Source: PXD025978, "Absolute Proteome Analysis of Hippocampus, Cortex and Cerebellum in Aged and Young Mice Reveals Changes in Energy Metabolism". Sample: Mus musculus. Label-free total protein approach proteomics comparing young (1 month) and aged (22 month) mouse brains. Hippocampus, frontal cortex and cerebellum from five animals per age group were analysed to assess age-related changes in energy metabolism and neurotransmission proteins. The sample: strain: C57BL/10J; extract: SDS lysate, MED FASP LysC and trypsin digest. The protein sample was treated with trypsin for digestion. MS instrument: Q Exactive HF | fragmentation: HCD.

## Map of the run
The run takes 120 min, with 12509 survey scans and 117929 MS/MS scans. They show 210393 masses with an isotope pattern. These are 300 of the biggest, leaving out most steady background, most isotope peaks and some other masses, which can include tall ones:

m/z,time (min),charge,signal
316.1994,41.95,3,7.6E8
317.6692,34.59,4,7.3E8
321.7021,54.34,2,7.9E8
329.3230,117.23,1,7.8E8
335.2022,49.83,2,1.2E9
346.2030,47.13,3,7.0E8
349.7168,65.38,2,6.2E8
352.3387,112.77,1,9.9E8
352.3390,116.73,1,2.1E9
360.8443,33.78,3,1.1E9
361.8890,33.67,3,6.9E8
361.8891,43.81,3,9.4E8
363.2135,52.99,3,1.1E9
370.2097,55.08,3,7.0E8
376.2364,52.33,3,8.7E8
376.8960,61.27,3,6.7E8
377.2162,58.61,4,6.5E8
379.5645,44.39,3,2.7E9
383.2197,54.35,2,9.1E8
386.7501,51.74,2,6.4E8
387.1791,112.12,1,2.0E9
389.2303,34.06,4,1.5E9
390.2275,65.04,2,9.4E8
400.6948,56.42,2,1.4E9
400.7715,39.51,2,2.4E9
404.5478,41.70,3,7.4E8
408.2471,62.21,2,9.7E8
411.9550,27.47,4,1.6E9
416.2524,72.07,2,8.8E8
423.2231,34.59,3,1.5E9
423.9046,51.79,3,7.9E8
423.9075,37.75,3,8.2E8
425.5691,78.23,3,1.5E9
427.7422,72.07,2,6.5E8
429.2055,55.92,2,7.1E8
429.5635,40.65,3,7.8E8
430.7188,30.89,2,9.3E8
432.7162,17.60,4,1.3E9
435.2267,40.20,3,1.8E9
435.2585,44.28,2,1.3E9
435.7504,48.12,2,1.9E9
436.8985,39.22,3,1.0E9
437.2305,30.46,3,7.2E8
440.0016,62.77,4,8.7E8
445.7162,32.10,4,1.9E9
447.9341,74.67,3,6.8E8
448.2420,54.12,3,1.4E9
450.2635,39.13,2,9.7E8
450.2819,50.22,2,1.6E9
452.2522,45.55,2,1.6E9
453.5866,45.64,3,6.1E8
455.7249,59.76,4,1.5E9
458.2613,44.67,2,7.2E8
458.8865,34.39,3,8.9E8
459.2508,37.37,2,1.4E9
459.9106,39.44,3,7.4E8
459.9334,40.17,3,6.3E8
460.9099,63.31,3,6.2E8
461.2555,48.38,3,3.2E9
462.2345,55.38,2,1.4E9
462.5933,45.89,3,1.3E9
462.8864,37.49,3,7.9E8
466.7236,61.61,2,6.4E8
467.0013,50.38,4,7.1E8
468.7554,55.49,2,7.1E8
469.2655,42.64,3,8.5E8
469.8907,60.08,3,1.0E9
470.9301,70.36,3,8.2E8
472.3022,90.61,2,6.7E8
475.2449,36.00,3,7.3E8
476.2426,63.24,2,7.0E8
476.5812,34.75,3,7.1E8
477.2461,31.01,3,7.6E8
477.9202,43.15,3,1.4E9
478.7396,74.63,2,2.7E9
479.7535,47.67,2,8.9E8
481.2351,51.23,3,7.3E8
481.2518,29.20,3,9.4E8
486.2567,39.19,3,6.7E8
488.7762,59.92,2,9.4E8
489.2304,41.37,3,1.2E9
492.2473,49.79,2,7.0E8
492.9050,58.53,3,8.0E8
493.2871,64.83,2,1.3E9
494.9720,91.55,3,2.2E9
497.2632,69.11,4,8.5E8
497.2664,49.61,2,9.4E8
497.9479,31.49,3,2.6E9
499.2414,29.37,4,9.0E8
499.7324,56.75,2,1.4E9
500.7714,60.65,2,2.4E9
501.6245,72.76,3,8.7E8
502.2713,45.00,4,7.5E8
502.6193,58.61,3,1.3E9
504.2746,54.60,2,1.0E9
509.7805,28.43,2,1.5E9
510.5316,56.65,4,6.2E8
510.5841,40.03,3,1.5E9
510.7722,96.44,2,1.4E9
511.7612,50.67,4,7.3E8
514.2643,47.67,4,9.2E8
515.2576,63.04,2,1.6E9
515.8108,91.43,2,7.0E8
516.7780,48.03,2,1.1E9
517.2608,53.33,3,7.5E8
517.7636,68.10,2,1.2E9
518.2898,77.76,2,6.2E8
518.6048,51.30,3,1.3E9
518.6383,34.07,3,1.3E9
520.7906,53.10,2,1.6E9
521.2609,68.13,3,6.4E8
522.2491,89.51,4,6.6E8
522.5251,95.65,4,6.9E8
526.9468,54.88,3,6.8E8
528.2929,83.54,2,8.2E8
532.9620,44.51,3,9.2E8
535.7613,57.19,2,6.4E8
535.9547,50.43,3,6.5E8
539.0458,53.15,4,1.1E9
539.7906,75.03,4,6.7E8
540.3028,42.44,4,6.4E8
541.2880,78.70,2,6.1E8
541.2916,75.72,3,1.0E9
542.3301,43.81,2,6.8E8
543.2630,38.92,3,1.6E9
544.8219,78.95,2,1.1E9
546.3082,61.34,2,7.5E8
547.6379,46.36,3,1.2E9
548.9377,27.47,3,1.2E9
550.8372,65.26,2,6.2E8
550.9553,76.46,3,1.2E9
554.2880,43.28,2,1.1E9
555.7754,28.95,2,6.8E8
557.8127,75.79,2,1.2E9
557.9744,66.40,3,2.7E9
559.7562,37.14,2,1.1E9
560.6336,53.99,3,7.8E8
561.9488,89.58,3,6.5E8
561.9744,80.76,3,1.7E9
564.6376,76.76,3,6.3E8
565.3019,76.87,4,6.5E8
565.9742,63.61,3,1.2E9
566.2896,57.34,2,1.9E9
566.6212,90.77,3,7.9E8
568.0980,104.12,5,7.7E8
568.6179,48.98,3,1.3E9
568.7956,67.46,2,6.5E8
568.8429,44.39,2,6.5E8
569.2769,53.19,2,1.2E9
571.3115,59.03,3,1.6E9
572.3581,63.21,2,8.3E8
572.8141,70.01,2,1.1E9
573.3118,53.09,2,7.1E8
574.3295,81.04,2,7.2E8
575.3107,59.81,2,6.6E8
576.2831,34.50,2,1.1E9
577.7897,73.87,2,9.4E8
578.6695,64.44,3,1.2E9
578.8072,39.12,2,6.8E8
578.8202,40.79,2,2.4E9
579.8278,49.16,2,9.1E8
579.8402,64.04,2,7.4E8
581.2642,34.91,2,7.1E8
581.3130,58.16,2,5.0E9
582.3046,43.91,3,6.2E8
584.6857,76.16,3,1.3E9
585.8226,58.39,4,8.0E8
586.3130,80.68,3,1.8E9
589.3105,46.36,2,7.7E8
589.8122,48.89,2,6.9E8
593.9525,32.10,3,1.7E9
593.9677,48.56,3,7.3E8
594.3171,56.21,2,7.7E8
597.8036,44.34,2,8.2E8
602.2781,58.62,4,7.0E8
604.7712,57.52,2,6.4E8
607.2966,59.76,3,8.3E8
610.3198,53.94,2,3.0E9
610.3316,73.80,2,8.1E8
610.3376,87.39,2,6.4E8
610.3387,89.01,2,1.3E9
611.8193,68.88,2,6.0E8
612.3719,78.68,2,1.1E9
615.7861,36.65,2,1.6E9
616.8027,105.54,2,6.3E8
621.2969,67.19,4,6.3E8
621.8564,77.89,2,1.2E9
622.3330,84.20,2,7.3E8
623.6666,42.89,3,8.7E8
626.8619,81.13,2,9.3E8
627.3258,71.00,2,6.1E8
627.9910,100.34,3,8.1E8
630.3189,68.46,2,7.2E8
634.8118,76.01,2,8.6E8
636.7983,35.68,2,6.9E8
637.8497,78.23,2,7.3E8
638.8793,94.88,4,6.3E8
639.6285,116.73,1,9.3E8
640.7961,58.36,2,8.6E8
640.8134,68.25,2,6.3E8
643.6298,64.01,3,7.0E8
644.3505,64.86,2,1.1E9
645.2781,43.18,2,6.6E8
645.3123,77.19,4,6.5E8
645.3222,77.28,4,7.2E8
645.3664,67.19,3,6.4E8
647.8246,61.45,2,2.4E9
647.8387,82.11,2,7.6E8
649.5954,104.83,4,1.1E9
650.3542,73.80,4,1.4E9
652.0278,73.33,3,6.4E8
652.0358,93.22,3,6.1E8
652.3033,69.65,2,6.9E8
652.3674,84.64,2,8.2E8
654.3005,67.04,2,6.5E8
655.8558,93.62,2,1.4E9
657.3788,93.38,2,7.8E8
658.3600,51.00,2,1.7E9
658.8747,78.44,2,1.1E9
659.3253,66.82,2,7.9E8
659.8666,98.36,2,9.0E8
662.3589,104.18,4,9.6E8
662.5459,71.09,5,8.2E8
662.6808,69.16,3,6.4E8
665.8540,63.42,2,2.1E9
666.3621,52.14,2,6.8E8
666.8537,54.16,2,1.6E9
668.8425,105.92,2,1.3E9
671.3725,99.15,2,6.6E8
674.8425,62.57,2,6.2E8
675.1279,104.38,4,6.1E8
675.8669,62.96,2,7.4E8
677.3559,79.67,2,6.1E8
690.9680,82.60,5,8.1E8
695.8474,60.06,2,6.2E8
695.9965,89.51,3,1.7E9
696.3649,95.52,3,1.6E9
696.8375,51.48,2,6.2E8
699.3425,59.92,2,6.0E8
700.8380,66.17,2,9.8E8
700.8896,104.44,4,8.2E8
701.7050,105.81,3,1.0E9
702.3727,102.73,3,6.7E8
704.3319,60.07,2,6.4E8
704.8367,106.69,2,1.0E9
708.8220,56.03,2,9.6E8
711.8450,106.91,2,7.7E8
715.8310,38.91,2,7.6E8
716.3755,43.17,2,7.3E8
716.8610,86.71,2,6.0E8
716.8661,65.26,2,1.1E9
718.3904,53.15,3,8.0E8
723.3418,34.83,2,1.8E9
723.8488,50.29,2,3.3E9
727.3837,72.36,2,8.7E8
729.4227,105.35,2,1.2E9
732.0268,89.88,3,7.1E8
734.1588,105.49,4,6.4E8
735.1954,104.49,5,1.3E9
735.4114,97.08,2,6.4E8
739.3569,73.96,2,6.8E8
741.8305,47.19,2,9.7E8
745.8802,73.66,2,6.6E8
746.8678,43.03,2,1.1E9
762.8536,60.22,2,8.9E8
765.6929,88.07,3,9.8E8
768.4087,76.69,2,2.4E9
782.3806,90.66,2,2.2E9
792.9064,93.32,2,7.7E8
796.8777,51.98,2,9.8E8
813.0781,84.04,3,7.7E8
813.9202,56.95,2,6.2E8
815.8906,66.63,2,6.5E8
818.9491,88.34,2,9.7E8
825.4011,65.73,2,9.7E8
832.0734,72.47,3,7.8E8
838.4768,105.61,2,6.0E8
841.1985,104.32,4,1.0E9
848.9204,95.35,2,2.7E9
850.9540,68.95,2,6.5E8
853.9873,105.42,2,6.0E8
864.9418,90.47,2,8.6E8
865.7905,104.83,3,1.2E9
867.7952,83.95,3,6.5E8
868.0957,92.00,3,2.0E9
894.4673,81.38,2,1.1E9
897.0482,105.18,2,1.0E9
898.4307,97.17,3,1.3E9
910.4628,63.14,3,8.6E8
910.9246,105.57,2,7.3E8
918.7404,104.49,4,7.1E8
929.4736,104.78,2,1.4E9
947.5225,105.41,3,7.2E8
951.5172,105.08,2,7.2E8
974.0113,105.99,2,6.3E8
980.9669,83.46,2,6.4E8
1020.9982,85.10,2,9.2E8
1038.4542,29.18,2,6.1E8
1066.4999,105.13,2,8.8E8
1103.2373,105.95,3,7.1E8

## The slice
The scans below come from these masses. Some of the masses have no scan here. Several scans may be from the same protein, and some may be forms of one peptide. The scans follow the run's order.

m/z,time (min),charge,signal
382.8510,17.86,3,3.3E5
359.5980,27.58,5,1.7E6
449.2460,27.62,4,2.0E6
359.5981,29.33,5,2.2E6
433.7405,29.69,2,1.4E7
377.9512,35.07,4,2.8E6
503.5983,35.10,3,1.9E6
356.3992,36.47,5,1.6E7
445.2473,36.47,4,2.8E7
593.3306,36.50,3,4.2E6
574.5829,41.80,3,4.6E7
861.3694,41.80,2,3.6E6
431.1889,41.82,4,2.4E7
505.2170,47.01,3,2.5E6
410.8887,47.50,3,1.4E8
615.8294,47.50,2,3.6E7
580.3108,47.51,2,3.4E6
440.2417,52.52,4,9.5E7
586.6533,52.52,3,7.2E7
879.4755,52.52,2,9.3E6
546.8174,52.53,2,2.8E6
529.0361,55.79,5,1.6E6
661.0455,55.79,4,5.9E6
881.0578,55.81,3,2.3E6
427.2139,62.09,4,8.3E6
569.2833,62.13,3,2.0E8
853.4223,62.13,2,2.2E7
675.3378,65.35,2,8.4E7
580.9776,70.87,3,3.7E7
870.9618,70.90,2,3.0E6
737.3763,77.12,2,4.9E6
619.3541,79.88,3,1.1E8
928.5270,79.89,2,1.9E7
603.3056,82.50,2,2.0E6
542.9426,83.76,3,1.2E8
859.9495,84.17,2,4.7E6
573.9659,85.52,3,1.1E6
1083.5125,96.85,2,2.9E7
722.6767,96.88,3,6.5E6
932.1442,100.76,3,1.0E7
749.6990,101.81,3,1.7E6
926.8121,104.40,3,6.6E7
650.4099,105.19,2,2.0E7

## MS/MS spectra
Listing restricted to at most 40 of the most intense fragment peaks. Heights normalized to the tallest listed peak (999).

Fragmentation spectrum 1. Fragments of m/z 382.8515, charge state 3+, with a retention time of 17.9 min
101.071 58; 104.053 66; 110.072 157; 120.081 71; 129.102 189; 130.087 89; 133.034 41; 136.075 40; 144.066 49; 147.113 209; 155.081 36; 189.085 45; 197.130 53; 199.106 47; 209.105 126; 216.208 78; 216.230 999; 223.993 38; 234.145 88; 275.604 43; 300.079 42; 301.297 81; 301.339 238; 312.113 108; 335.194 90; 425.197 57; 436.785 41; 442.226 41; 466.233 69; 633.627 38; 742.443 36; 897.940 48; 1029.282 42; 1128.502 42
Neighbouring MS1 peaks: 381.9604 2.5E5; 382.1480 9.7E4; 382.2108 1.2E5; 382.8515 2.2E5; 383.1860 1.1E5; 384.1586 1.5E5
Peak assignments: 147.113 [y1] | 234.145 [y2] | 335.194 [y3] | 466.233 [y4] | 209.105 [b2] | 312.113 [b3] | 425.197 [b4] | 129.102 [y1-H2O] | 130.087 [y1-NH3] | 101.071 [immonium Q] | 104.053 [immonium M] | 110.072 [immonium H]
Rank 1: AHCIQQMTSK - near certain

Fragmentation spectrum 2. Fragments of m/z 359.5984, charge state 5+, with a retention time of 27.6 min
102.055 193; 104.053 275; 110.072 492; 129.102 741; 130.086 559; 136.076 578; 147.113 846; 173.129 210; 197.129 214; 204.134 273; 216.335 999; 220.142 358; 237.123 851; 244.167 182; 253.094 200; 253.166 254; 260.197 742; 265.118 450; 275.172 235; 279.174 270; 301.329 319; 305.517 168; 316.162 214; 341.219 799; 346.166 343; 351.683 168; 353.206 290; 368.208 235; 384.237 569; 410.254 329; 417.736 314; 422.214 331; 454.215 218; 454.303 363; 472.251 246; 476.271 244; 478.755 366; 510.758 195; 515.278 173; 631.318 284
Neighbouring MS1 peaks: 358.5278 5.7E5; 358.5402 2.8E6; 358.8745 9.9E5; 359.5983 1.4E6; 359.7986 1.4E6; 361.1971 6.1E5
Peak assignments: 147.113 [y1] | 260.197 [y2] | 384.237 [b3] | 515.278 [b4] | 129.102 [y1-H2O] | 130.086 [y1-NH3] | 253.166 [b2-NH3] | 104.053 [immonium M] | 110.072 [immonium H]
Rank 1: LRNMLIRTHM(ox)HDLK - very likely

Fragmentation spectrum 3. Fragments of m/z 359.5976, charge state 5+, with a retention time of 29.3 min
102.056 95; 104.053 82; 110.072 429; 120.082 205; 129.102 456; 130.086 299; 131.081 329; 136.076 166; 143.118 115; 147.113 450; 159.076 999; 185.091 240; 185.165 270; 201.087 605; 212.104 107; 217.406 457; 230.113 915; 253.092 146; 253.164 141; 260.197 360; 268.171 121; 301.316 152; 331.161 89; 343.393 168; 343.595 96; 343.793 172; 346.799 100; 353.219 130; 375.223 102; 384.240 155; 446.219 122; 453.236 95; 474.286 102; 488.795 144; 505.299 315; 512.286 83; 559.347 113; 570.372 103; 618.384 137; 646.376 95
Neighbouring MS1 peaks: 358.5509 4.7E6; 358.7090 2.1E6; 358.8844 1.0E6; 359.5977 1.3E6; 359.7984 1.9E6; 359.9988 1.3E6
Peak assignments: 147.113 [y1] | 260.197 [y2] | 375.223 [y3] | 512.286 [y4] | 129.102 [y1-H2O] | 130.086 [y1-NH3] | 253.164 [b2-NH3] | 346.799 [parent-CH4SO⁵⁺] | 104.053 [immonium M] | 110.072 [immonium H]
Rank 1: LRNMLIRTHM(ox)HDLK - toss-up or LRNM(ox)LIRTHMHDLK - toss-up

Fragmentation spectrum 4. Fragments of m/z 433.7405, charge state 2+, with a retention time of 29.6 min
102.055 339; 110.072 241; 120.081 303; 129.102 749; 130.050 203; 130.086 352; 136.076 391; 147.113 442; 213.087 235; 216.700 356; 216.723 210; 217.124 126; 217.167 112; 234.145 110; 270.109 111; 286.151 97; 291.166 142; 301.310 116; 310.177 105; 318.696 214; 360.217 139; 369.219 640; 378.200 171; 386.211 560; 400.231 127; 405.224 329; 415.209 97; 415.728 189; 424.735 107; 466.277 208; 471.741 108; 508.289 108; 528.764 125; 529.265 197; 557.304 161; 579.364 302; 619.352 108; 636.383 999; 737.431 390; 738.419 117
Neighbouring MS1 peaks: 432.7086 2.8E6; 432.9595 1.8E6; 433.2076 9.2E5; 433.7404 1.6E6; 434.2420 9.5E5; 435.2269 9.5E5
Peak assignments: 147.113 [y1] | 310.177 [y2] | 466.277 [y3] | 579.364 [y4] | 636.383 [y5] | 318.696 [y5²⁺] | 737.431 [y6] | 369.219 [y6²⁺] | 130.050 [b1] | 557.304 [b5] | 129.102 [y1-H2O] | 130.086 [y1-NH3] | 619.352 [y5-NH3] | 360.217 [y6-H2O²⁺] | 213.087 [b2-H2O] | 270.109 [b3-H2O] | 102.055 [a1] | 424.735 [parent-H2O²⁺] | 136.076 [immonium Y]
Rank 1: (ac)-STGLRYK - near certain

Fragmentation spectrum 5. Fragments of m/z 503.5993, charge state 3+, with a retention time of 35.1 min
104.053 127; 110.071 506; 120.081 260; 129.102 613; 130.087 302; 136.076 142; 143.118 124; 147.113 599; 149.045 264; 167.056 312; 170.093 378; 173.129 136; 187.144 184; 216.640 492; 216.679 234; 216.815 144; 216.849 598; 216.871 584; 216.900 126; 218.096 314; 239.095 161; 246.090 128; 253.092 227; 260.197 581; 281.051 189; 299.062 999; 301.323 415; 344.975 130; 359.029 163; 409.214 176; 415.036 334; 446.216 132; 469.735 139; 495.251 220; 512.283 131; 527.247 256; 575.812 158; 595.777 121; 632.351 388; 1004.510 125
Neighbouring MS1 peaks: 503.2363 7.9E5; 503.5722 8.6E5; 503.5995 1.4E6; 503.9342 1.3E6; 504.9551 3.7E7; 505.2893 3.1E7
Peak assignments: 147.113 [y1] | 260.197 [y2] | 512.283 [y4] | 575.812 [y9²⁺] | 632.351 [y10²⁺] | 246.090 [b2] | 129.102 [y1-H2O] | 130.087 [y1-NH3] | 495.251 [y4-NH3] | 218.096 [a2] | 104.053 [immonium M] | 110.071 [immonium H]
Rank 1: NMLIRTHMHDLK - very likely

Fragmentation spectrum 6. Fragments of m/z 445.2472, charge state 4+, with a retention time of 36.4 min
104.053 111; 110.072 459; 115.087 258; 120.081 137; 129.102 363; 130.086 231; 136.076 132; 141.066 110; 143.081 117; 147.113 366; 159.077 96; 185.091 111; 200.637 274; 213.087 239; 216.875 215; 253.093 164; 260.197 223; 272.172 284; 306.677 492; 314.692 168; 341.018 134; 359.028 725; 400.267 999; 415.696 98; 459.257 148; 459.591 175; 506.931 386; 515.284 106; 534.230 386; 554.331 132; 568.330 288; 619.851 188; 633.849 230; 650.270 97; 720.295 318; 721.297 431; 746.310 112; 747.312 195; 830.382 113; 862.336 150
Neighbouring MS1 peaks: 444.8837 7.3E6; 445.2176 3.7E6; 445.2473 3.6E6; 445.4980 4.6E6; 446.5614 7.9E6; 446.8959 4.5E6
Peak assignments: 147.113 [y1] | 260.197 [y2] | 568.330 [b9²⁺] | 633.849 [b10²⁺] | 506.931 [b12³⁺] | 129.102 [y1-H2O] | 130.086 [y1-NH3] | 104.053 [immonium M] | 110.072 [immonium H]
Rank 1: LRNMLIRTHMHDLK - very likely

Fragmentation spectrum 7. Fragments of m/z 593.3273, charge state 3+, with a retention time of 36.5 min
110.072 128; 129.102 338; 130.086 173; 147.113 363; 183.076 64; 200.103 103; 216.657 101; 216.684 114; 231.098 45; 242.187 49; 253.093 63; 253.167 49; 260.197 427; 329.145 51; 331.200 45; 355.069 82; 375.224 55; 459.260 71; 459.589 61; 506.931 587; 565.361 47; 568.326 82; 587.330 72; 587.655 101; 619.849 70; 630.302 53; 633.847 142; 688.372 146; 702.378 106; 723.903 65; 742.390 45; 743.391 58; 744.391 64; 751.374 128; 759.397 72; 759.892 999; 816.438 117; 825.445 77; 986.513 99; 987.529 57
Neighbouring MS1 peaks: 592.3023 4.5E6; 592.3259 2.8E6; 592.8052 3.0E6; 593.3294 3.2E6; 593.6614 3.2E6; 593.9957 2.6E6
The same neutral mass as scan 6, in a different charge state and at about the same time. Shared peaks include scan 6's b9²⁺, b10²⁺, y1 and y2.
Peak assignments: 147.113 [y1] | 260.197 [y2] | 375.224 [y3] | 568.326 [b9²⁺] | 633.847 [b10²⁺] | 702.378 [b11²⁺] | 759.892 [b12²⁺] | 816.438 [b13²⁺] | 129.102 [y1-H2O] | 130.086 [y1-NH3] | 242.187 [y2-H2O] | 253.167 [b2-NH3] | 751.374 [b12-NH3²⁺] | 587.655 [parent-NH3³⁺] | 253.093 [int(HD)] | 110.072 [immonium H]
Rank 1: LRNMLIRTHMHDLK - very likely

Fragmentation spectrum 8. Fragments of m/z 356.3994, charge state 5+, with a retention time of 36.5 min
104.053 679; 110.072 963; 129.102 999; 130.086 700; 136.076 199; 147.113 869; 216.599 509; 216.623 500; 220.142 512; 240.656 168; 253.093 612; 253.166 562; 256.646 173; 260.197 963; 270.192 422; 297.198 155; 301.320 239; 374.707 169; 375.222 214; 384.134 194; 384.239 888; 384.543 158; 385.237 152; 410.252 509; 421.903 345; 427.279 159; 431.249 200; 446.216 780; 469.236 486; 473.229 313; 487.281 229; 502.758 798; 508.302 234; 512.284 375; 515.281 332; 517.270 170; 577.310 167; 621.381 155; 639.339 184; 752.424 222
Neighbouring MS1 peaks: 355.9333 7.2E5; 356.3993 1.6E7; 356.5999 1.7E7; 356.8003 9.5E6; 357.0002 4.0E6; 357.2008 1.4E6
Same neutral mass as scan 7, at another charge and at about the same time. Recurring here: scan 7's y1, y2 and y3.
Peak assignments: 147.113 [y1] | 260.197 [y2] | 375.222 [y3] | 512.284 [y4] | 256.646 [y4²⁺] | 421.903 [y10³⁺] | 270.192 [b2] | 384.239 [b3] | 515.281 [b4] | 129.102 [y1-H2O] | 130.086 [y1-NH3] | 253.166 [b2-NH3] | 487.281 [a4] | 253.093 [int(HD)] | 384.134 [int(MHD)] | 508.302 [int(IRTH)] | 104.053 [immonium M] | 110.072 [immonium H]
Rank 1: LRNMLIRTHMHDLK - near certain

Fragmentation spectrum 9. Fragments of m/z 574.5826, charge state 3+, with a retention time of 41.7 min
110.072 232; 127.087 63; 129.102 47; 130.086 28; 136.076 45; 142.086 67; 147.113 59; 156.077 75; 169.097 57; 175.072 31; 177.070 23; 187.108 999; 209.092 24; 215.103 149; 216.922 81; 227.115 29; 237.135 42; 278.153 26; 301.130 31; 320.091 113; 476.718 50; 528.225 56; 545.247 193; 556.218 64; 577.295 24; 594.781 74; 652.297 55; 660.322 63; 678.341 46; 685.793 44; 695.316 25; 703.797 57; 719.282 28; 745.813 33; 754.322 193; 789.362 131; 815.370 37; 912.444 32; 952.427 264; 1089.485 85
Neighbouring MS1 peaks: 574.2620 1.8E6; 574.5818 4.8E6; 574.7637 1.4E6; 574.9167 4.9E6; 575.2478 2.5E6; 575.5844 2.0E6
Peak assignments: 156.077 [y1] | 227.115 [y2] | 660.322 [y5] | 789.362 [y6] | 952.427 [y7] | 476.718 [y7²⁺] | 1089.485 [y8] | 545.247 [y8²⁺] | 594.781 [y9²⁺] | 652.297 [y10²⁺] | 703.797 [y11²⁺] | 754.322 [y12²⁺] | 215.103 [b2] | 745.813 [y12-NH3²⁺] | 187.108 [a2] | 237.135 [int(VH)] | 301.130 [int(HY)] | 320.091 [int(TCD)] | 110.072 [immonium H] | 136.076 [immonium Y]
Rank 1: DVTCDVHYENYRAH - near certain

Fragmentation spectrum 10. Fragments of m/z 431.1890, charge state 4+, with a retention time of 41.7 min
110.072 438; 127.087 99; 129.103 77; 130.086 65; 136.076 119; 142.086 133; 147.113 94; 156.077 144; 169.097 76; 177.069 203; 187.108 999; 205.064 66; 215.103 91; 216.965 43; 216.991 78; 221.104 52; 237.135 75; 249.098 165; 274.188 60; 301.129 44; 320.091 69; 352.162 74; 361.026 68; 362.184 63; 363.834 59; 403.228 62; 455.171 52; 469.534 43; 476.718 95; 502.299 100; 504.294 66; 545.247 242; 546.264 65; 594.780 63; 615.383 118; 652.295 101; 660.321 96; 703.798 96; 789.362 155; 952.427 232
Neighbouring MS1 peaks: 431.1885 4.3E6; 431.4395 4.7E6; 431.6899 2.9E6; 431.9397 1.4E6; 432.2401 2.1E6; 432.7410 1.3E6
The same neutral mass as scan 9, at another charge and at about the same time. Recurring here: scan 9's y5, y6, y7, y7²⁺, y8²⁺, y9²⁺, y10²⁺ and y11²⁺.
Peak assignments: 156.077 [y1] | 660.321 [y5] | 789.362 [y6] | 952.427 [y7] | 476.718 [y7²⁺] | 545.247 [y8²⁺] | 363.834 [y8³⁺] | 594.780 [y9²⁺] | 652.295 [y10²⁺] | 703.798 [y11²⁺] | 469.534 [y11³⁺] | 215.103 [b2] | 187.108 [a2] | 177.069 [int(TC-CO)] | 205.064 [int(TC)] | 237.135 [int(VH)] | 301.129 [int(HY)] | 320.091 [int(TCD)] | 352.162 [int(DVH)] | 455.171 [int(CDVH)] | 110.072 [immonium H] | 136.076 [immonium Y]
Rank 1: DVTCDVHYENYRAH - near certain

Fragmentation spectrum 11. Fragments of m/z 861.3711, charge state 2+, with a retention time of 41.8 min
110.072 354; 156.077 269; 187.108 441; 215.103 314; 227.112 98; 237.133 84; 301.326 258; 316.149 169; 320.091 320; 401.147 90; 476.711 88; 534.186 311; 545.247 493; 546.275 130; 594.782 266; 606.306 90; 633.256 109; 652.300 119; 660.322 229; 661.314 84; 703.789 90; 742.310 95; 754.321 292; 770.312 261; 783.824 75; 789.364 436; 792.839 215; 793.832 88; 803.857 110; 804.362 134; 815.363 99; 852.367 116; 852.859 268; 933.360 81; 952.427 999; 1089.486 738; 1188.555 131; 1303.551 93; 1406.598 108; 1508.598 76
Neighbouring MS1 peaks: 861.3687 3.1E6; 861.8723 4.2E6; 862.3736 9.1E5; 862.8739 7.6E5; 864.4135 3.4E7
Same neutral mass as scan 10, in a different charge state and at about the same time. Recurring here: that scan's y5, y6, y7, y7²⁺, y8²⁺, y9²⁺, y10²⁺ and y11²⁺.
Peak assignments: 156.077 [y1] | 227.112 [y2] | 546.275 [y4] | 660.322 [y5] | 789.364 [y6] | 952.427 [y7] | 476.711 [y7²⁺] | 1089.486 [y8] | 545.247 [y8²⁺] | 1188.555 [y9] | 594.782 [y9²⁺] | 652.300 [y10²⁺] | 1406.598 [y11] | 703.789 [y11²⁺] | 754.321 [y12²⁺] | 803.857 [y13²⁺] | 215.103 [b2] | 316.149 [b3] | 534.186 [b5] | 633.256 [b6] | 770.312 [b7] | 401.147 [b4-H2O] | 187.108 [a2] | 852.367 [parent-H2O²⁺] | 852.859 [parent-NH3²⁺] | 237.133 [int(VH)] | 320.091 [int(TCD)] | 110.072 [immonium H] | 804.362 [y13²⁺ isotope]
Rank 1: DVTCDVHYENYRAH - near certain

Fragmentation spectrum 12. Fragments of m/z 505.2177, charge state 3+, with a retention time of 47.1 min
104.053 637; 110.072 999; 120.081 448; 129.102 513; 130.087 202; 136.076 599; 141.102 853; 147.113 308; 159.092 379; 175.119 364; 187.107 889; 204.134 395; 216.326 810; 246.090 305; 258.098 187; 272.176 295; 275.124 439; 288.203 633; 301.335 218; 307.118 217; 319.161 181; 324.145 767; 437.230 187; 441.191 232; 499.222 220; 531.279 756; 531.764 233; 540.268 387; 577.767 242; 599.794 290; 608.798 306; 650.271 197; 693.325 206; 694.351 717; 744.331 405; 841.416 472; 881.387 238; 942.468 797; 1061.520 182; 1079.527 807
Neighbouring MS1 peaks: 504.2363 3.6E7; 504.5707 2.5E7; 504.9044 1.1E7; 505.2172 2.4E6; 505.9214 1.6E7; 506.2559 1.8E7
Relative to scan 9, this peptide measures about 208.09 Da lighter. Shifted by that mass, divided by the ion's charge: scan 9's y7 to 744.331 (y5 here), y8 to 881.387 (y6 here), y8²⁺ to 441.191 (y6²⁺ here), y12²⁺ to 650.271 (y10²⁺ here).
Peak assignments: 175.119 [y1] | 744.331 [y5] | 881.387 [y6] | 441.191 [y6²⁺] | 650.271 [y10²⁺] | 187.107 [a2] | 499.222 [parent-H2O³⁺] | 110.072 [immonium H] | 136.076 [immonium Y]
Rank 1: DVTCDVHYENYR - very likely

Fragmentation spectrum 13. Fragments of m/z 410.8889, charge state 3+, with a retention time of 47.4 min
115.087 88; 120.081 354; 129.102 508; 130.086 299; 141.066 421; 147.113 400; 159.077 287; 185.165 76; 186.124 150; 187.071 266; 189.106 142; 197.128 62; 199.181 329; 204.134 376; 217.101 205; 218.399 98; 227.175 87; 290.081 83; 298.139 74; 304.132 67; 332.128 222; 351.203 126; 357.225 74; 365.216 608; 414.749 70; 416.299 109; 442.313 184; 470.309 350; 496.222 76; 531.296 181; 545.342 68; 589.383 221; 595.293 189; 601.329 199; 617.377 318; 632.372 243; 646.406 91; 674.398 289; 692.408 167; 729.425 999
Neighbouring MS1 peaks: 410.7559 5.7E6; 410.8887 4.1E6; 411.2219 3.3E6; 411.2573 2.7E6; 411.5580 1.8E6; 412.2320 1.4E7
Peak assignments: 147.113 [y1] | 416.299 [y3] | 545.342 [y4] | 632.372 [y5] | 729.425 [y6] | 365.216 [y6²⁺] | 414.749 [y7²⁺] | 187.071 [b2] | 290.081 [b3] | 129.102 [y1-H2O] | 130.086 [y1-NH3] | 159.077 [a2] | 332.128 [int(DCL)]
Rank 1: ADCLVPSEIRK - near certain

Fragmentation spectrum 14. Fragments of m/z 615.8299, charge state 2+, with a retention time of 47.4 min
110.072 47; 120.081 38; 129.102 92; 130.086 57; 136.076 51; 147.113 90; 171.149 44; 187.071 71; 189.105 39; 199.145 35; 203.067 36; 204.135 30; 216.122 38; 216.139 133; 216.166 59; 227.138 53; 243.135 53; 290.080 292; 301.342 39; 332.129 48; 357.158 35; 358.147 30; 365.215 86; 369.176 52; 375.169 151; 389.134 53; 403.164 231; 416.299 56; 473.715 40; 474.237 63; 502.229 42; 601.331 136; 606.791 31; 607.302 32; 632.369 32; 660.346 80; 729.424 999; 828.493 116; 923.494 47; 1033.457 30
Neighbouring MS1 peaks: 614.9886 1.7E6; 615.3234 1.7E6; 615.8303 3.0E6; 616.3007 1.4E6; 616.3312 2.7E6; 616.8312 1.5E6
The same neutral mass as scan 13, at another charge and at about the same time. Recurring here: that scan's b2, b3, y1, y3, y5, y6 and y6²⁺.
Peak assignments: 147.113 [y1] | 416.299 [y3] | 632.369 [y5] | 729.424 [y6] | 365.215 [y6²⁺] | 828.493 [y7] | 187.071 [b2] | 290.080 [b3] | 403.164 [b4] | 502.229 [b5] | 129.102 [y1-H2O] | 130.086 [y1-NH3] | 375.169 [a4] | 474.237 [a5] | 243.135 [int(EI)] | 332.129 [int(DCL)]
Rank 1: ADCLVPSEIRK - near certain

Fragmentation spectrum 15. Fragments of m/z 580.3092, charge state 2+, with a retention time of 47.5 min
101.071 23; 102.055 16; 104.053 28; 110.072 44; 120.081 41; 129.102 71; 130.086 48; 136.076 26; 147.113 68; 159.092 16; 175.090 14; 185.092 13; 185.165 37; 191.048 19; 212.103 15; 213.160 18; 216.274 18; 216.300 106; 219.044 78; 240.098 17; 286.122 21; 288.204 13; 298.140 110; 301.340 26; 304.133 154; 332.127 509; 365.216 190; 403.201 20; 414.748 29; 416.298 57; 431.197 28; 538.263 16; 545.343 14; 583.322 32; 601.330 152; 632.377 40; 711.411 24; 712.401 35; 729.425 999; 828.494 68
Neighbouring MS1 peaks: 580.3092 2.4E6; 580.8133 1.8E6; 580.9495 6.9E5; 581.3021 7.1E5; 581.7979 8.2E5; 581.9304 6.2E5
Against scan 13, this peptide measures about 71.04 Da lighter. The two peak together, so the shorter may have broken off the longer in the ion source. The peaks in common include that scan's y1, y3, y4, y5, y6, y6²⁺ and y7²⁺. Moved by the same mass: scan 13's b3 to 219.044 (b2 here).
Peak assignments: 147.113 [y1] | 416.298 [y3] | 545.343 [y4] | 632.377 [y5] | 729.425 [y6] | 365.216 [y6²⁺] | 828.494 [y7] | 414.748 [y7²⁺] | 219.044 [b2] | 332.127 [b3] | 431.197 [b4] | 129.102 [y1-H2O] | 130.086 [y1-NH3] | 711.411 [y6-H2O] | 712.401 [y6-NH3] | 191.048 [a2] | 304.133 [a3] | 403.201 [a4] | 185.092 [int(PS)] | 185.165 [int(LV-CO)] | 213.160 [int(LV)] | 583.322 [int(PSEIR)] | 102.055 [immonium E]
Rank 1: DCLVPSEIRK - near certain

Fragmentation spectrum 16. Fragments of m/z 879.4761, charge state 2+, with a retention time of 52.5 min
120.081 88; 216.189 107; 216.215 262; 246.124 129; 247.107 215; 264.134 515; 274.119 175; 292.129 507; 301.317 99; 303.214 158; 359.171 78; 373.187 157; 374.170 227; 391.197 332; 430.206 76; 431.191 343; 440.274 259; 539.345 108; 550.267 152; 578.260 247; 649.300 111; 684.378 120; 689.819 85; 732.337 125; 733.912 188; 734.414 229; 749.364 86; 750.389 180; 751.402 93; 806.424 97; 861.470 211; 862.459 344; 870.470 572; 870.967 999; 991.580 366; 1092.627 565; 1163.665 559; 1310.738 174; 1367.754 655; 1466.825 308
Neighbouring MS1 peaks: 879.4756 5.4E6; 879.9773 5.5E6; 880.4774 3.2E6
Peak assignments: 303.214 [y2] | 440.274 [y3] | 539.345 [y4] | 991.580 [y8] | 1092.627 [y9] | 1163.665 [y10] | 1310.738 [y11] | 1367.754 [y12] | 684.378 [y12²⁺] | 1466.825 [y13] | 733.912 [y13²⁺] | 292.129 [b2] | 391.197 [b3] | 806.424 [b14²⁺] | 861.470 [y7-NH3] | 274.119 [b2-H2O] | 373.187 [b3-H2O] | 374.170 [b3-NH3] | 430.206 [b4-H2O] | 431.191 [b4-NH3] | 578.260 [b5-NH3] | 649.300 [b6-NH3] | 749.364 [b7-H2O] | 264.134 [a2] | 870.470 [parent-H2O²⁺] | 870.967 [parent-NH3²⁺] | 120.081 [immonium F] | 734.414 [y13²⁺ isotope]
Rank 1: QYVGFATLPNQVHRK - near certain

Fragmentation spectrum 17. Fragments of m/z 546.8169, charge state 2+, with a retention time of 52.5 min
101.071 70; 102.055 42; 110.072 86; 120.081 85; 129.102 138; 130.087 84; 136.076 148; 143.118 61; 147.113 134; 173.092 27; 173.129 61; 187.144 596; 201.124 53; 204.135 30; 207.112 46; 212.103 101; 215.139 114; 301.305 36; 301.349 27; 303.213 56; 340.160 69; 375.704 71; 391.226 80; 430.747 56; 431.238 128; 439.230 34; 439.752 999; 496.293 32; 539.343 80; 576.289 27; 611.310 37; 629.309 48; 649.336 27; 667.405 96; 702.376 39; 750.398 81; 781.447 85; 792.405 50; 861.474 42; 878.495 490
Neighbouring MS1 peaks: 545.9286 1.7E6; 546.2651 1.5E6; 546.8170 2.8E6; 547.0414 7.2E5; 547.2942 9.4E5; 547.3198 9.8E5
Peak assignments: 147.113 [y1] | 303.213 [y2] | 539.343 [y4] | 667.405 [y5] | 781.447 [y6] | 391.226 [y6²⁺] | 878.495 [y7] | 439.752 [y7²⁺] | 496.293 [y8²⁺] | 215.139 [b2] | 129.102 [y1-H2O] | 130.087 [y1-NH3] | 861.474 [y7-NH3] | 431.238 [y7-NH3²⁺] | 187.144 [a2] | 212.103 [int(PN)] | 340.160 [int(PNQ)] | 439.230 [int(PNQV)] | 576.289 [int(PNQVH)] | 101.071 [immonium Q] | 110.072 [immonium H]
Rank 1: TLPNQVHRK - near certain

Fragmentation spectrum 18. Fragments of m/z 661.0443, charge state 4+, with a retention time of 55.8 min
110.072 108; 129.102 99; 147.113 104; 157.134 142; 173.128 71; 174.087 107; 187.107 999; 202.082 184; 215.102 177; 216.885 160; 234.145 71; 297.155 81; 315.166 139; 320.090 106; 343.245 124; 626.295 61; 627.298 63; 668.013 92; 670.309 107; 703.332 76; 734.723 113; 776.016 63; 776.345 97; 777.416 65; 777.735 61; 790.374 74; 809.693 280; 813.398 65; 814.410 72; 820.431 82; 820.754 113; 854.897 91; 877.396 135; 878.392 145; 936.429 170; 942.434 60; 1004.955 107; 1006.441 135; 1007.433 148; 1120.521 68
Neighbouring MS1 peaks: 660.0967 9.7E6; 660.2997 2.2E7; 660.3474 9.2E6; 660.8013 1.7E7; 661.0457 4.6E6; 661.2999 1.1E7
Compared with scan 11, the neutral mass is about 919.42 Da heavier. Recurring here: that scan's b2. Shifted by that mass, divided by the ion's charge: scan 11's y7²⁺ to 936.429 (y15²⁺ here), y8²⁺ to 1004.955 (y16²⁺ here).
Peak assignments: 147.113 [y1] | 234.145 [y2] | 790.374 [y13²⁺] | 854.897 [y14²⁺] | 936.429 [y15²⁺] | 1004.955 [y16²⁺] | 670.309 [y16³⁺] | 703.332 [y17³⁺] | 776.016 [y19³⁺] | 809.693 [y20³⁺] | 215.102 [b2] | 129.102 [y1-H2O] | 187.107 [a2] | 320.090 [int(TCD)] | 110.072 [immonium H] | 776.345 [y19³⁺ isotope]
Rank 1: DVTCDVHYENYRAHCIQQMTSK - very likely

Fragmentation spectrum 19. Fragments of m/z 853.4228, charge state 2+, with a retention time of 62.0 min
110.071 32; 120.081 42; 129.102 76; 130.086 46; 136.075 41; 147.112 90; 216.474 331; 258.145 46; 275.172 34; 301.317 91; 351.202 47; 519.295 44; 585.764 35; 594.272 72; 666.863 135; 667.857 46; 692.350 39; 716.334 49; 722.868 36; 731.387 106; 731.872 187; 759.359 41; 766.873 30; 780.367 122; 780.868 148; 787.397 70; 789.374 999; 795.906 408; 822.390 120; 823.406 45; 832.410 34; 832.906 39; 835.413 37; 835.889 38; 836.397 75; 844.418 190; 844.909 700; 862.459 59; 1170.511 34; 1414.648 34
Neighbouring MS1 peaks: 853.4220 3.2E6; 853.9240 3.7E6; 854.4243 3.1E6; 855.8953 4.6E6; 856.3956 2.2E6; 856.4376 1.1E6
Peak assignments: 147.112 [y1] | 275.172 [y2] | 519.295 [y4] | 666.863 [y10²⁺] | 731.387 [y11²⁺] | 795.906 [y12²⁺] | 594.272 [b9²⁺] | 716.334 [b11²⁺] | 780.367 [b12²⁺] | 129.102 [y1-H2O] | 130.086 [y1-NH3] | 258.145 [y2-NH3] | 759.359 [y6-NH3] | 722.868 [y11-NH3²⁺] | 787.397 [y12-NH3²⁺] | 1170.511 [b9-NH3] | 585.764 [b9-NH3²⁺] | 1414.648 [b11-NH3] | 844.418 [parent-H2O²⁺] | 844.909 [parent-NH3²⁺] | 780.868 [b12²⁺ isotope]
Rank 1: DEELRRMQEMLQK - near certain

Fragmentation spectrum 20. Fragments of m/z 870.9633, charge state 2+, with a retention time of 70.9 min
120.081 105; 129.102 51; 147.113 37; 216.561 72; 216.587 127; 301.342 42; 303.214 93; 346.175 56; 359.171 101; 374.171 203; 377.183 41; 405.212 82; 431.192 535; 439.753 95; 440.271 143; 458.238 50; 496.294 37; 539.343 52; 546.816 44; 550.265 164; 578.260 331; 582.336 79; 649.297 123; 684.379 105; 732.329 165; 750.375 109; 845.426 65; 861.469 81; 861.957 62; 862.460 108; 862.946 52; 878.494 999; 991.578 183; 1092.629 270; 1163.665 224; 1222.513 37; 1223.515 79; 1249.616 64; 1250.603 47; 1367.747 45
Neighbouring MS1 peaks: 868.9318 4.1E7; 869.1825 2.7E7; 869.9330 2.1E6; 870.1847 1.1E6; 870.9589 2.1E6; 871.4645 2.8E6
Compared with scan 16, the neutral mass is about 17.03 Da lighter. The peaks in common include scan 16's y2, y3, y4, y8, y9, y10, y12 and y12²⁺. Moved by the same mass: scan 16's b3 to 374.171.
Peak assignments: 147.113 [y1] | 303.214 [y2] | 440.271 [y3] | 539.343 [y4] | 878.494 [y7] | 439.753 [y7²⁺] | 991.578 [y8] | 496.294 [y8²⁺] | 1092.629 [y9] | 546.816 [y9²⁺] | 1163.665 [y10] | 582.336 [y10²⁺] | 1367.747 [y12] | 684.379 [y12²⁺] | 374.171 [b3] | 431.192 [b4] | 578.260 [b5] | 649.297 [b6] | 129.102 [y1-H2O] | 861.469 [y7-NH3] | 732.329 [b7-H2O] | 845.426 [b8-H2O] | 346.175 [a3] | 550.265 [a5] | 861.957 [parent-H2O²⁺] | 377.183 [int(GFAT)] | 120.081 [immonium F] | 862.460 [parent-H2O²⁺ isotope]
Rank 1: (pyro)-QYVGFATLPNQVHRK - near certain

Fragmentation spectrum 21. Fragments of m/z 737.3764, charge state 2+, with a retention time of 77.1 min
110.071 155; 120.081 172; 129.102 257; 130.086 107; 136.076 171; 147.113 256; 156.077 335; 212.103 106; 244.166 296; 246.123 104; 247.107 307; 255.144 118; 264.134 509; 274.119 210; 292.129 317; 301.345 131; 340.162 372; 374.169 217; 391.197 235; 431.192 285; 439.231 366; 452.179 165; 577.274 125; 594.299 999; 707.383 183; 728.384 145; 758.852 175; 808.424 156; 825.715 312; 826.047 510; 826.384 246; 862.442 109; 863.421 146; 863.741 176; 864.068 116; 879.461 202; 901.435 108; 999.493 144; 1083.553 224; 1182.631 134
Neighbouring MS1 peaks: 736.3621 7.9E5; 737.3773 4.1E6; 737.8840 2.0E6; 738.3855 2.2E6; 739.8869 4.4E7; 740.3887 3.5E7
Compared with scan 16, the neutral mass is about 284.20 Da lighter. Shared peaks include that scan's b2 and b3. Shifted by that mass: that scan's y3 to 156.077 (y1 here), y4 to 255.144 (y2 here), y8 to 707.383 (y6 here), y9 to 808.424 (y7 here), y10 to 879.461 (y8 here).
Peak assignments: 156.077 [y1] | 255.144 [y2] | 594.299 [y5] | 707.383 [y6] | 808.424 [y7] | 879.461 [y8] | 1083.553 [y10] | 1182.631 [y11] | 292.129 [b2] | 391.197 [b3] | 274.119 [b2-H2O] | 374.169 [b3-NH3] | 431.192 [b4-NH3] | 577.274 [b5-H2O] | 862.442 [b8-H2O] | 863.421 [b8-NH3] | 264.134 [a2] | 212.103 [int(PN)] | 340.162 [int(PNQ)] | 439.231 [int(PNQV)] | 110.071 [immonium H] | 120.081 [immonium F] | 136.076 [immonium Y]
Rank 1: QYVGFATLPNQVH - near certain

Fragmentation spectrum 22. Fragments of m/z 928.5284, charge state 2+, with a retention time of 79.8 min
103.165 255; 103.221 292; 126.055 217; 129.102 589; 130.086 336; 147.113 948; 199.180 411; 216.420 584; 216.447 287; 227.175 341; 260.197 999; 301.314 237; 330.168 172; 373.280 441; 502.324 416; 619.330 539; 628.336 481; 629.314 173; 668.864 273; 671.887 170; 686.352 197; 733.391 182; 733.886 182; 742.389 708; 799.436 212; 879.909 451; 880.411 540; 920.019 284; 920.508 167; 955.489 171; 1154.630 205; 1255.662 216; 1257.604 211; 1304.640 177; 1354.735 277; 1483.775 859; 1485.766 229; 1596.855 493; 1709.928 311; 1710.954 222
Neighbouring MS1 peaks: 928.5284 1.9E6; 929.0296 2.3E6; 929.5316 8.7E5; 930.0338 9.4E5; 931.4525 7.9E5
Peak assignments: 147.113 [y1] | 260.197 [y2] | 373.280 [y3] | 502.324 [y4] | 671.887 [y11²⁺] | 227.175 [b2] | 799.436 [b7] | 1255.662 [b11] | 628.336 [b11²⁺] | 1354.735 [b12] | 1483.775 [b13] | 742.389 [b13²⁺] | 1596.855 [b14] | 1709.928 [b15] | 129.102 [y1-H2O] | 130.086 [y1-NH3] | 619.330 [b11-H2O²⁺] | 668.864 [b12-H2O²⁺] | 733.391 [b13-H2O²⁺] | 199.180 [a2] | 920.019 [parent-NH3²⁺] | 330.168 [int(TVE)] | 733.886 [b13-H2O²⁺ isotope]
Rank 1: LLSAEERINQTVEILK - near certain

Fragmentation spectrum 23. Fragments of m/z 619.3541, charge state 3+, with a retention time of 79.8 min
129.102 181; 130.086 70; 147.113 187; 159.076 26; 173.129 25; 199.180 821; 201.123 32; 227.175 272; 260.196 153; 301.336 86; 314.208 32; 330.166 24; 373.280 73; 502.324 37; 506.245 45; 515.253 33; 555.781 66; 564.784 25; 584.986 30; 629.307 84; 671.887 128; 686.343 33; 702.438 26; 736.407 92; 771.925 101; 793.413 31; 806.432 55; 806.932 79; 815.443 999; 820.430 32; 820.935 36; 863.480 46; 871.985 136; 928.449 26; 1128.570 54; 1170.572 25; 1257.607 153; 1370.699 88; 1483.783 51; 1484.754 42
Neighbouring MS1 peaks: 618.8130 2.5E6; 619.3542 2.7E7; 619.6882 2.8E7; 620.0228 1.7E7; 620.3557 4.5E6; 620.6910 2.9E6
Same neutral mass as scan 22, in a different charge state and at about the same time. The peaks in common include scan 22's b2, b13, y1, y2, y3, y4 and y11²⁺.
Peak assignments: 147.113 [y1] | 260.196 [y2] | 373.280 [y3] | 502.324 [y4] | 702.438 [y6] | 671.887 [y11²⁺] | 736.407 [y12²⁺] | 771.925 [y13²⁺] | 815.443 [y14²⁺] | 871.985 [y15²⁺] | 227.175 [b2] | 314.208 [b3] | 1483.783 [b13] | 129.102 [y1-H2O] | 130.086 [y1-NH3] | 806.432 [y14-H2O²⁺] | 806.932 [y14-NH3²⁺] | 199.180 [a2] | 159.076 [int(SA)] | 173.129 [int(LS-CO)] | 201.123 [int(LS)] | 330.166 [int(TVE)]
Rank 1: LLSAEERINQTVEILK - near certain

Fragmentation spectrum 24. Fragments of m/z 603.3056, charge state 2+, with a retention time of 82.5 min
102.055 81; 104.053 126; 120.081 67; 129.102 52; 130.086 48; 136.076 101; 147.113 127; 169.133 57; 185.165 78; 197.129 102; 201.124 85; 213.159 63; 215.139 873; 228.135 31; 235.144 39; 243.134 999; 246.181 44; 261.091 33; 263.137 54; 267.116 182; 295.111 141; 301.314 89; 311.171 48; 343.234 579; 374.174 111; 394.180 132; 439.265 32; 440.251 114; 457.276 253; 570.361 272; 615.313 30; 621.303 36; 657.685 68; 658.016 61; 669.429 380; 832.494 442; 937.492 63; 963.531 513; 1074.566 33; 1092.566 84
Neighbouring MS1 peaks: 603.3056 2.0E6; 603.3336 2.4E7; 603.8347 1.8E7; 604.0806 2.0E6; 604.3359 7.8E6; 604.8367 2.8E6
Peak assignments: no assignments
Rank 1: no reliable match
Part of the spectrum fits: LEMYVLNPVK [z=2] - 147.113 [y1] | 243.134 [b2] | 246.181 [y2] | 343.234 [y3] | 374.174 [b3] | 457.276 [y4] | 570.361 [y5] | 669.429 [y6] | 832.494 [y7] | 963.531 [y8]

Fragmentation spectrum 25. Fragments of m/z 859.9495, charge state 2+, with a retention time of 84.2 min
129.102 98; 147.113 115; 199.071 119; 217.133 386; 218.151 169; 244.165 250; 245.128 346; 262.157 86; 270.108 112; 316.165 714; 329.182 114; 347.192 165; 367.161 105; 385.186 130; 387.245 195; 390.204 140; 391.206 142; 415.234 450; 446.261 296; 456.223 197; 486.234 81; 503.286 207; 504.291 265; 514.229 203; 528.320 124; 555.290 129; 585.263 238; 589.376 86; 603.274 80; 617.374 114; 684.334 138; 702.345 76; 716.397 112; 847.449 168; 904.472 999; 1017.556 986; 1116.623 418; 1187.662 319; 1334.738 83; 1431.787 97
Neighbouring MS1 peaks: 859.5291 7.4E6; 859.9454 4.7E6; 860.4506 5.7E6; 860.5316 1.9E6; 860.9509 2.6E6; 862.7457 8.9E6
Peak assignments: 147.113 [y1] | 218.151 [y2] | 347.192 [y3] | 446.261 [y4] | 847.449 [y8] | 904.472 [y9] | 1017.556 [y10] | 1116.623 [y11] | 1187.662 [y12] | 1334.738 [y13] | 1431.787 [y14] | 716.397 [y14²⁺] | 603.274 [b6] | 702.345 [b7] | 129.102 [y1-H2O] | 329.182 [y3-H2O] | 199.071 [b2-H2O] | 270.108 [b3-H2O] | 367.161 [b4-H2O] | 514.229 [b5-H2O] | 585.263 [b6-H2O] | 684.334 [b7-H2O] | 217.133 [int(PF-CO)] | 245.128 [int(PF)] | 316.165 [int(APF)] | 415.234 [int(PFAV)] | 528.320 [int(PFAVI)]
Rank 1: ESAPFAVIGSNTVVEAK - near certain

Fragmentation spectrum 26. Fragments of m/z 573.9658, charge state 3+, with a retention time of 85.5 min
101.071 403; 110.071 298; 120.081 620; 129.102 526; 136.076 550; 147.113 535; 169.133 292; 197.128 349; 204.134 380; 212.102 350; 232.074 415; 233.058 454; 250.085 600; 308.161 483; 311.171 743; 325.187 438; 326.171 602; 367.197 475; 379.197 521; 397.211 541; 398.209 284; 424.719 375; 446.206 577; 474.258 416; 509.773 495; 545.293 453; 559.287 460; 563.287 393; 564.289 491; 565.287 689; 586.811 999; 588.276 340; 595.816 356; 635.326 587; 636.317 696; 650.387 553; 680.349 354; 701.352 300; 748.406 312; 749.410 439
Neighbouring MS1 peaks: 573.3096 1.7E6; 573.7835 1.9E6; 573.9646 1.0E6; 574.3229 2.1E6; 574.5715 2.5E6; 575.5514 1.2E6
Peak assignments: no assignments
Rank 1: no confident match

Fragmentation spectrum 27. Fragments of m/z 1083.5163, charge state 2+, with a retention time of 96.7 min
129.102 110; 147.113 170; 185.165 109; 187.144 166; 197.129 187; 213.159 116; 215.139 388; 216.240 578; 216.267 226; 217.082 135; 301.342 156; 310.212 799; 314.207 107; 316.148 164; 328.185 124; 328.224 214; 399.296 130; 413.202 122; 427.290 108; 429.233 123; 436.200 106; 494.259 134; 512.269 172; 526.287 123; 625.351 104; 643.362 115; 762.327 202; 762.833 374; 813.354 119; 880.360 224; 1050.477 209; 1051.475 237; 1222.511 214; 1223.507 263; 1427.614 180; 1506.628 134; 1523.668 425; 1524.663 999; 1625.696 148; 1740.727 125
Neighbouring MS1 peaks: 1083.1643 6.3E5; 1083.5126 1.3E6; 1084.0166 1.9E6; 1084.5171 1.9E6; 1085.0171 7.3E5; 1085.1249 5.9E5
Peak assignments: 147.113 [y1] | 436.200 [y3] | 880.360 [y7] | 1050.477 [y9] | 1222.511 [y11] | 1523.668 [y14] | 762.327 [y14²⁺] | 215.139 [b2] | 328.224 [b3] | 427.290 [b4] | 643.362 [b6] | 129.102 [y1-H2O] | 1506.628 [y14-NH3] | 197.129 [b2-H2O] | 310.212 [b3-H2O] | 625.351 [b6-H2O] | 187.144 [a2] | 399.296 [a4] | 185.165 [int(IV-CO)] | 213.159 [int(IV)] | 217.082 [int(DT)] | 314.207 [int(TIV)] | 316.148 [int(VDT)] | 328.185 [int(IVD)] | 413.202 [int(VDTP)] | 429.233 [int(TIVD)] | 1051.475 [y9 isotope] | 1223.507 [y11 isotope]
Rank 1: LTIVDTPGFGDAVNNSECWK - very likely

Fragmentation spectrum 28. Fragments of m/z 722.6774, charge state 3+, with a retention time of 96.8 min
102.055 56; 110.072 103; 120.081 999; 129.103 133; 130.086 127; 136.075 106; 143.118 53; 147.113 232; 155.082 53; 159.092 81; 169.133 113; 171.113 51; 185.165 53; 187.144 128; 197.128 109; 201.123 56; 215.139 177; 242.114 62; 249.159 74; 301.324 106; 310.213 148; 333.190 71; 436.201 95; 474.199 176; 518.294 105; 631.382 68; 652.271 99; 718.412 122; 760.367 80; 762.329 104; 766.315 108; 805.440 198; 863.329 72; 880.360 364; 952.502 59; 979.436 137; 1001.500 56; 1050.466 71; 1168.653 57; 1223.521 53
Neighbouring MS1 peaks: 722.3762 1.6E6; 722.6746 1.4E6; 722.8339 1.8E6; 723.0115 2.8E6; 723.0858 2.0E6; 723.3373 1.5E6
Same neutral mass as scan 27, at another charge and at about the same time. The peaks in common include that scan's b2, y1, y3, y7, y9 and y14²⁺.
Peak assignments: 147.113 [y1] | 333.190 [y2] | 436.201 [y3] | 652.271 [y5] | 766.315 [y6] | 880.360 [y7] | 979.436 [y8] | 1050.466 [y9] | 762.329 [y14²⁺] | 215.139 [b2] | 129.103 [y1-H2O] | 130.086 [y1-NH3] | 863.329 [y7-NH3] | 197.128 [b2-H2O] | 310.213 [b3-H2O] | 187.144 [a2] | 143.118 [int(AV-CO)] | 155.082 [int(PG)] | 171.113 [int(AV)] | 474.199 [int(PGFGD)] | 102.055 [immonium E] | 120.081 [immonium F] | 159.092 [immonium W]
Rank 1: LTIVDTPGFGDAVNNSECWK - near certain

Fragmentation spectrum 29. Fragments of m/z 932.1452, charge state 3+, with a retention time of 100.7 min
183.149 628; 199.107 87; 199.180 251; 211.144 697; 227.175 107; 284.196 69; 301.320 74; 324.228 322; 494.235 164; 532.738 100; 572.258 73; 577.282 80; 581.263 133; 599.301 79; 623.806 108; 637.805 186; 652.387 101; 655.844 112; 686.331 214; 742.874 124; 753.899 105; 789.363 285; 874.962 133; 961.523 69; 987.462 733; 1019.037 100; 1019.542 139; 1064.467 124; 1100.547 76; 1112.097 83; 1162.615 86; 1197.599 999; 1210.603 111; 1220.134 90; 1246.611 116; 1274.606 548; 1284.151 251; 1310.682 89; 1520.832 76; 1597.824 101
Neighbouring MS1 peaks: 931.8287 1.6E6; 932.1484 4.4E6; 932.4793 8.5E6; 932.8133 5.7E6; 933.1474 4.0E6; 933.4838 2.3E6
Peak assignments: 577.282 [y5] | 789.363 [y7] | 987.462 [y9] | 494.235 [y9²⁺] | 1100.547 [y10] | 1197.599 [y11] | 599.301 [y11²⁺] | 1310.682 [y12] | 655.844 [y12²⁺] | 1520.832 [y14] | 1064.467 [b9] | 532.738 [b9²⁺] | 581.263 [b10²⁺] | 1274.606 [b11] | 637.805 [b11²⁺] | 686.331 [b12²⁺] | 742.874 [b13²⁺] | 1597.824 [b14] | 572.258 [b10-H2O²⁺] | 1210.603 [b11-CH4SO] | 1246.611 [a11] | 183.149 [int(PI-CO)] | 199.107 [int(PT)] | 199.180 [int(IL-CO)] | 211.144 [int(PI)] | 227.175 [int(IL)] | 324.228 [int(IPI)]
Rank 1: LTQDSRM(ox)ESPIPILPLPTPDAETEK - very likely

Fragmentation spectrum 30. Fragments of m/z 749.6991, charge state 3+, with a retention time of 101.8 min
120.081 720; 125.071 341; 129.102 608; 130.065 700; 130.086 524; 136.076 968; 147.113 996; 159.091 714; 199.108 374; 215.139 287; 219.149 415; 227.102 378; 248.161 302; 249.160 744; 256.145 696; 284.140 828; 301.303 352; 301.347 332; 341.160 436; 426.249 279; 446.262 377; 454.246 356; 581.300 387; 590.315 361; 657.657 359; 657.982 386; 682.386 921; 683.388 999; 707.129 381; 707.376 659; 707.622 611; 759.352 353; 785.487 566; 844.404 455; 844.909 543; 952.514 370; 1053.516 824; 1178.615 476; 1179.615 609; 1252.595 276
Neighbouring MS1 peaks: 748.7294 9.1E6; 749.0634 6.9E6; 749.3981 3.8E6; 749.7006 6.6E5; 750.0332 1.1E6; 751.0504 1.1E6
Peak assignments: 147.113 [y1] | 759.352 [y13²⁺] | 844.404 [y15²⁺] | 657.657 [y17³⁺] | 129.102 [y1-H2O] | 130.086 [y1-NH3] | 249.160 [a2] | 341.160 [int(PWG)] | 454.246 [int(PWGI)] | 120.081 [immonium F] | 136.076 [immonium Y] | 159.091 [immonium W] | 844.909 [y15²⁺ isotope]
Rank 1: LYPWGIVEVENQAHCDFVK - toss-up

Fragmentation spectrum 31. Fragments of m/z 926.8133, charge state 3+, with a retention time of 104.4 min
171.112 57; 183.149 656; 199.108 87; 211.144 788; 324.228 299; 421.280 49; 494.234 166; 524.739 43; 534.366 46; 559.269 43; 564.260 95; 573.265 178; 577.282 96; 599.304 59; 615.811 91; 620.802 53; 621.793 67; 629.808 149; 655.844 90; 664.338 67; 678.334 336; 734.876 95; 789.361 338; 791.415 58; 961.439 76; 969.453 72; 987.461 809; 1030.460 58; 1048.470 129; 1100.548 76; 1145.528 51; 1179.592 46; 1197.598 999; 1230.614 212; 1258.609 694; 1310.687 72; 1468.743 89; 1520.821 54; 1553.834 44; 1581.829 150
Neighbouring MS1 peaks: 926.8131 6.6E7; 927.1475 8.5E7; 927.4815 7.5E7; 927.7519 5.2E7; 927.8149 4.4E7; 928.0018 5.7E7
Relative to scan 29, this peptide measures about 16.00 Da lighter. Recurring here: that scan's y9, y9²⁺, y10, y11, y11²⁺, y12, y12²⁺ and y14. Shifted by that mass, divided by the ion's charge: scan 29's b9 to 1048.470, b9²⁺ to 524.739, b10²⁺ to 573.265, b11 to 1258.609, b11²⁺ to 629.808.
Peak assignments: 577.282 [y5] | 789.361 [y7] | 987.461 [y9] | 494.234 [y9²⁺] | 1100.548 [y10] | 1197.598 [y11] | 599.304 [y11²⁺] | 1310.687 [y12] | 655.844 [y12²⁺] | 1520.821 [y14] | 961.439 [b8] | 1048.470 [b9] | 524.739 [b9²⁺] | 1145.528 [b10] | 573.265 [b10²⁺] | 1258.609 [b11] | 629.808 [b11²⁺] | 678.334 [b12²⁺] | 1468.743 [b13] | 734.876 [b13²⁺] | 1581.829 [b14] | 791.415 [b14²⁺] | 559.269 [y5-H2O] | 969.453 [y9-H2O] | 1179.592 [y11-H2O] | 1030.460 [b9-H2O] | 564.260 [b10-H2O²⁺] | 620.802 [b11-H2O²⁺] | 1230.614 [a11] | 1553.834 [a14] | 171.112 [int(PT-CO)] | 183.149 [int(PI-CO)] | 199.108 [int(PT)] | 211.144 [int(PI)] | 324.228 [int(IPI)] | 421.280 [int(PIPI)] | 534.366 [int(PIPIL)]
Rank 1: LTQDSRMESPIPILPLPTPDAETEK - very likely

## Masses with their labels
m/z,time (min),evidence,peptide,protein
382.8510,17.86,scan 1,AHCIQQMTSK,Septin5
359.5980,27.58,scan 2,LRNMLIRTHM(ox)HDLK,Septin5
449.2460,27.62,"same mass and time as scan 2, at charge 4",LRNMLIRTHM(ox)HDLK,Septin5
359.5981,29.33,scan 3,LRNMLIRTHM(ox)HDLK (site uncertain),Septin5
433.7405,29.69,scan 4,(ac)-STGLRYK,Septin5
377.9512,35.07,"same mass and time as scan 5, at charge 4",NMLIRTHMHDLK,Septin5
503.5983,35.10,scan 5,NMLIRTHMHDLK,Septin5
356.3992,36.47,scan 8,LRNMLIRTHMHDLK,Septin5
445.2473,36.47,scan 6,LRNMLIRTHMHDLK,Septin5
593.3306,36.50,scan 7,LRNMLIRTHMHDLK,Septin5
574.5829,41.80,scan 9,DVTCDVHYENYRAH,Septin5
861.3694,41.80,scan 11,DVTCDVHYENYRAH,Septin5
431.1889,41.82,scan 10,DVTCDVHYENYRAH,Septin5
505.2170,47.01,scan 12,DVTCDVHYENYR,Septin5
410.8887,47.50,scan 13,ADCLVPSEIRK,Septin5
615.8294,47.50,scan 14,ADCLVPSEIRK,Septin5
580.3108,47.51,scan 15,DCLVPSEIRK,Septin5
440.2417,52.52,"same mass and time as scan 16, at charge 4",QYVGFATLPNQVHRK,Septin5
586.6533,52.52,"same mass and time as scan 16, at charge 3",QYVGFATLPNQVHRK,Septin5
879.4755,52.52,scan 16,QYVGFATLPNQVHRK,Septin5
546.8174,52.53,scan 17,TLPNQVHRK,Septin5 (or a close relative)
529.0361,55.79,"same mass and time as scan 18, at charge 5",DVTCDVHYENYRAHCIQQMTSK,Septin5
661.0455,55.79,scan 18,DVTCDVHYENYRAHCIQQMTSK,Septin5
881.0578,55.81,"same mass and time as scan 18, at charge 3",DVTCDVHYENYRAHCIQQMTSK,Septin5
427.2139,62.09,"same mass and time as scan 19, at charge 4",DEELRRMQEMLQK,Septin5
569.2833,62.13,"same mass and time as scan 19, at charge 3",DEELRRMQEMLQK,Septin5
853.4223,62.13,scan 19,DEELRRMQEMLQK,Septin5
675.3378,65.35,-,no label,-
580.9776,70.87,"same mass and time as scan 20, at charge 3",(pyro)-QYVGFATLPNQVHRK,Septin5
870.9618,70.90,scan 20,(pyro)-QYVGFATLPNQVHRK,Septin5
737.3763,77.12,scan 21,QYVGFATLPNQVH,Septin5
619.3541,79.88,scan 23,LLSAEERINQTVEILK,Septin5
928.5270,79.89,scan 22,LLSAEERINQTVEILK,Septin5
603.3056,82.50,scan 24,no label,-
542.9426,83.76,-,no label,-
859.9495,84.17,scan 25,ESAPFAVIGSNTVVEAK,Septin5
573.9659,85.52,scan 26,no label,-
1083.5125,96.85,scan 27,LTIVDTPGFGDAVNNSECWK,Septin5
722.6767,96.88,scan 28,LTIVDTPGFGDAVNNSECWK,Septin5
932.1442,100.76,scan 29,LTQDSRM(ox)ESPIPILPLPTPDAETEK,Septin5
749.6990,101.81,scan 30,LYPWGIVEVENQAHCDFVK (uncertain),"Septin5, if the peptide is right"
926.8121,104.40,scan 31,LTQDSRMESPIPILPLPTPDAETEK,Septin5
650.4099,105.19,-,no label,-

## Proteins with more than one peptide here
- Scans 1, 2, 3, 4, 5, 6, 7, 8, 9, 10, 11, 12, 13, 14, 15, 16, 17, 18, 19, 20, 21, 22, 23, 25, 27, 28, 29 and 31: 17 peptides of Septin-5 (Septin5, Q9Z2Q6). These scans cover residues 2-8, 23-37, 75-90, 104-123, 191-201, 240-256, 283-343 and 349-361 of its 369 residues. 1 of the peptides could also come from a close relative. Scan 30 may belong here too.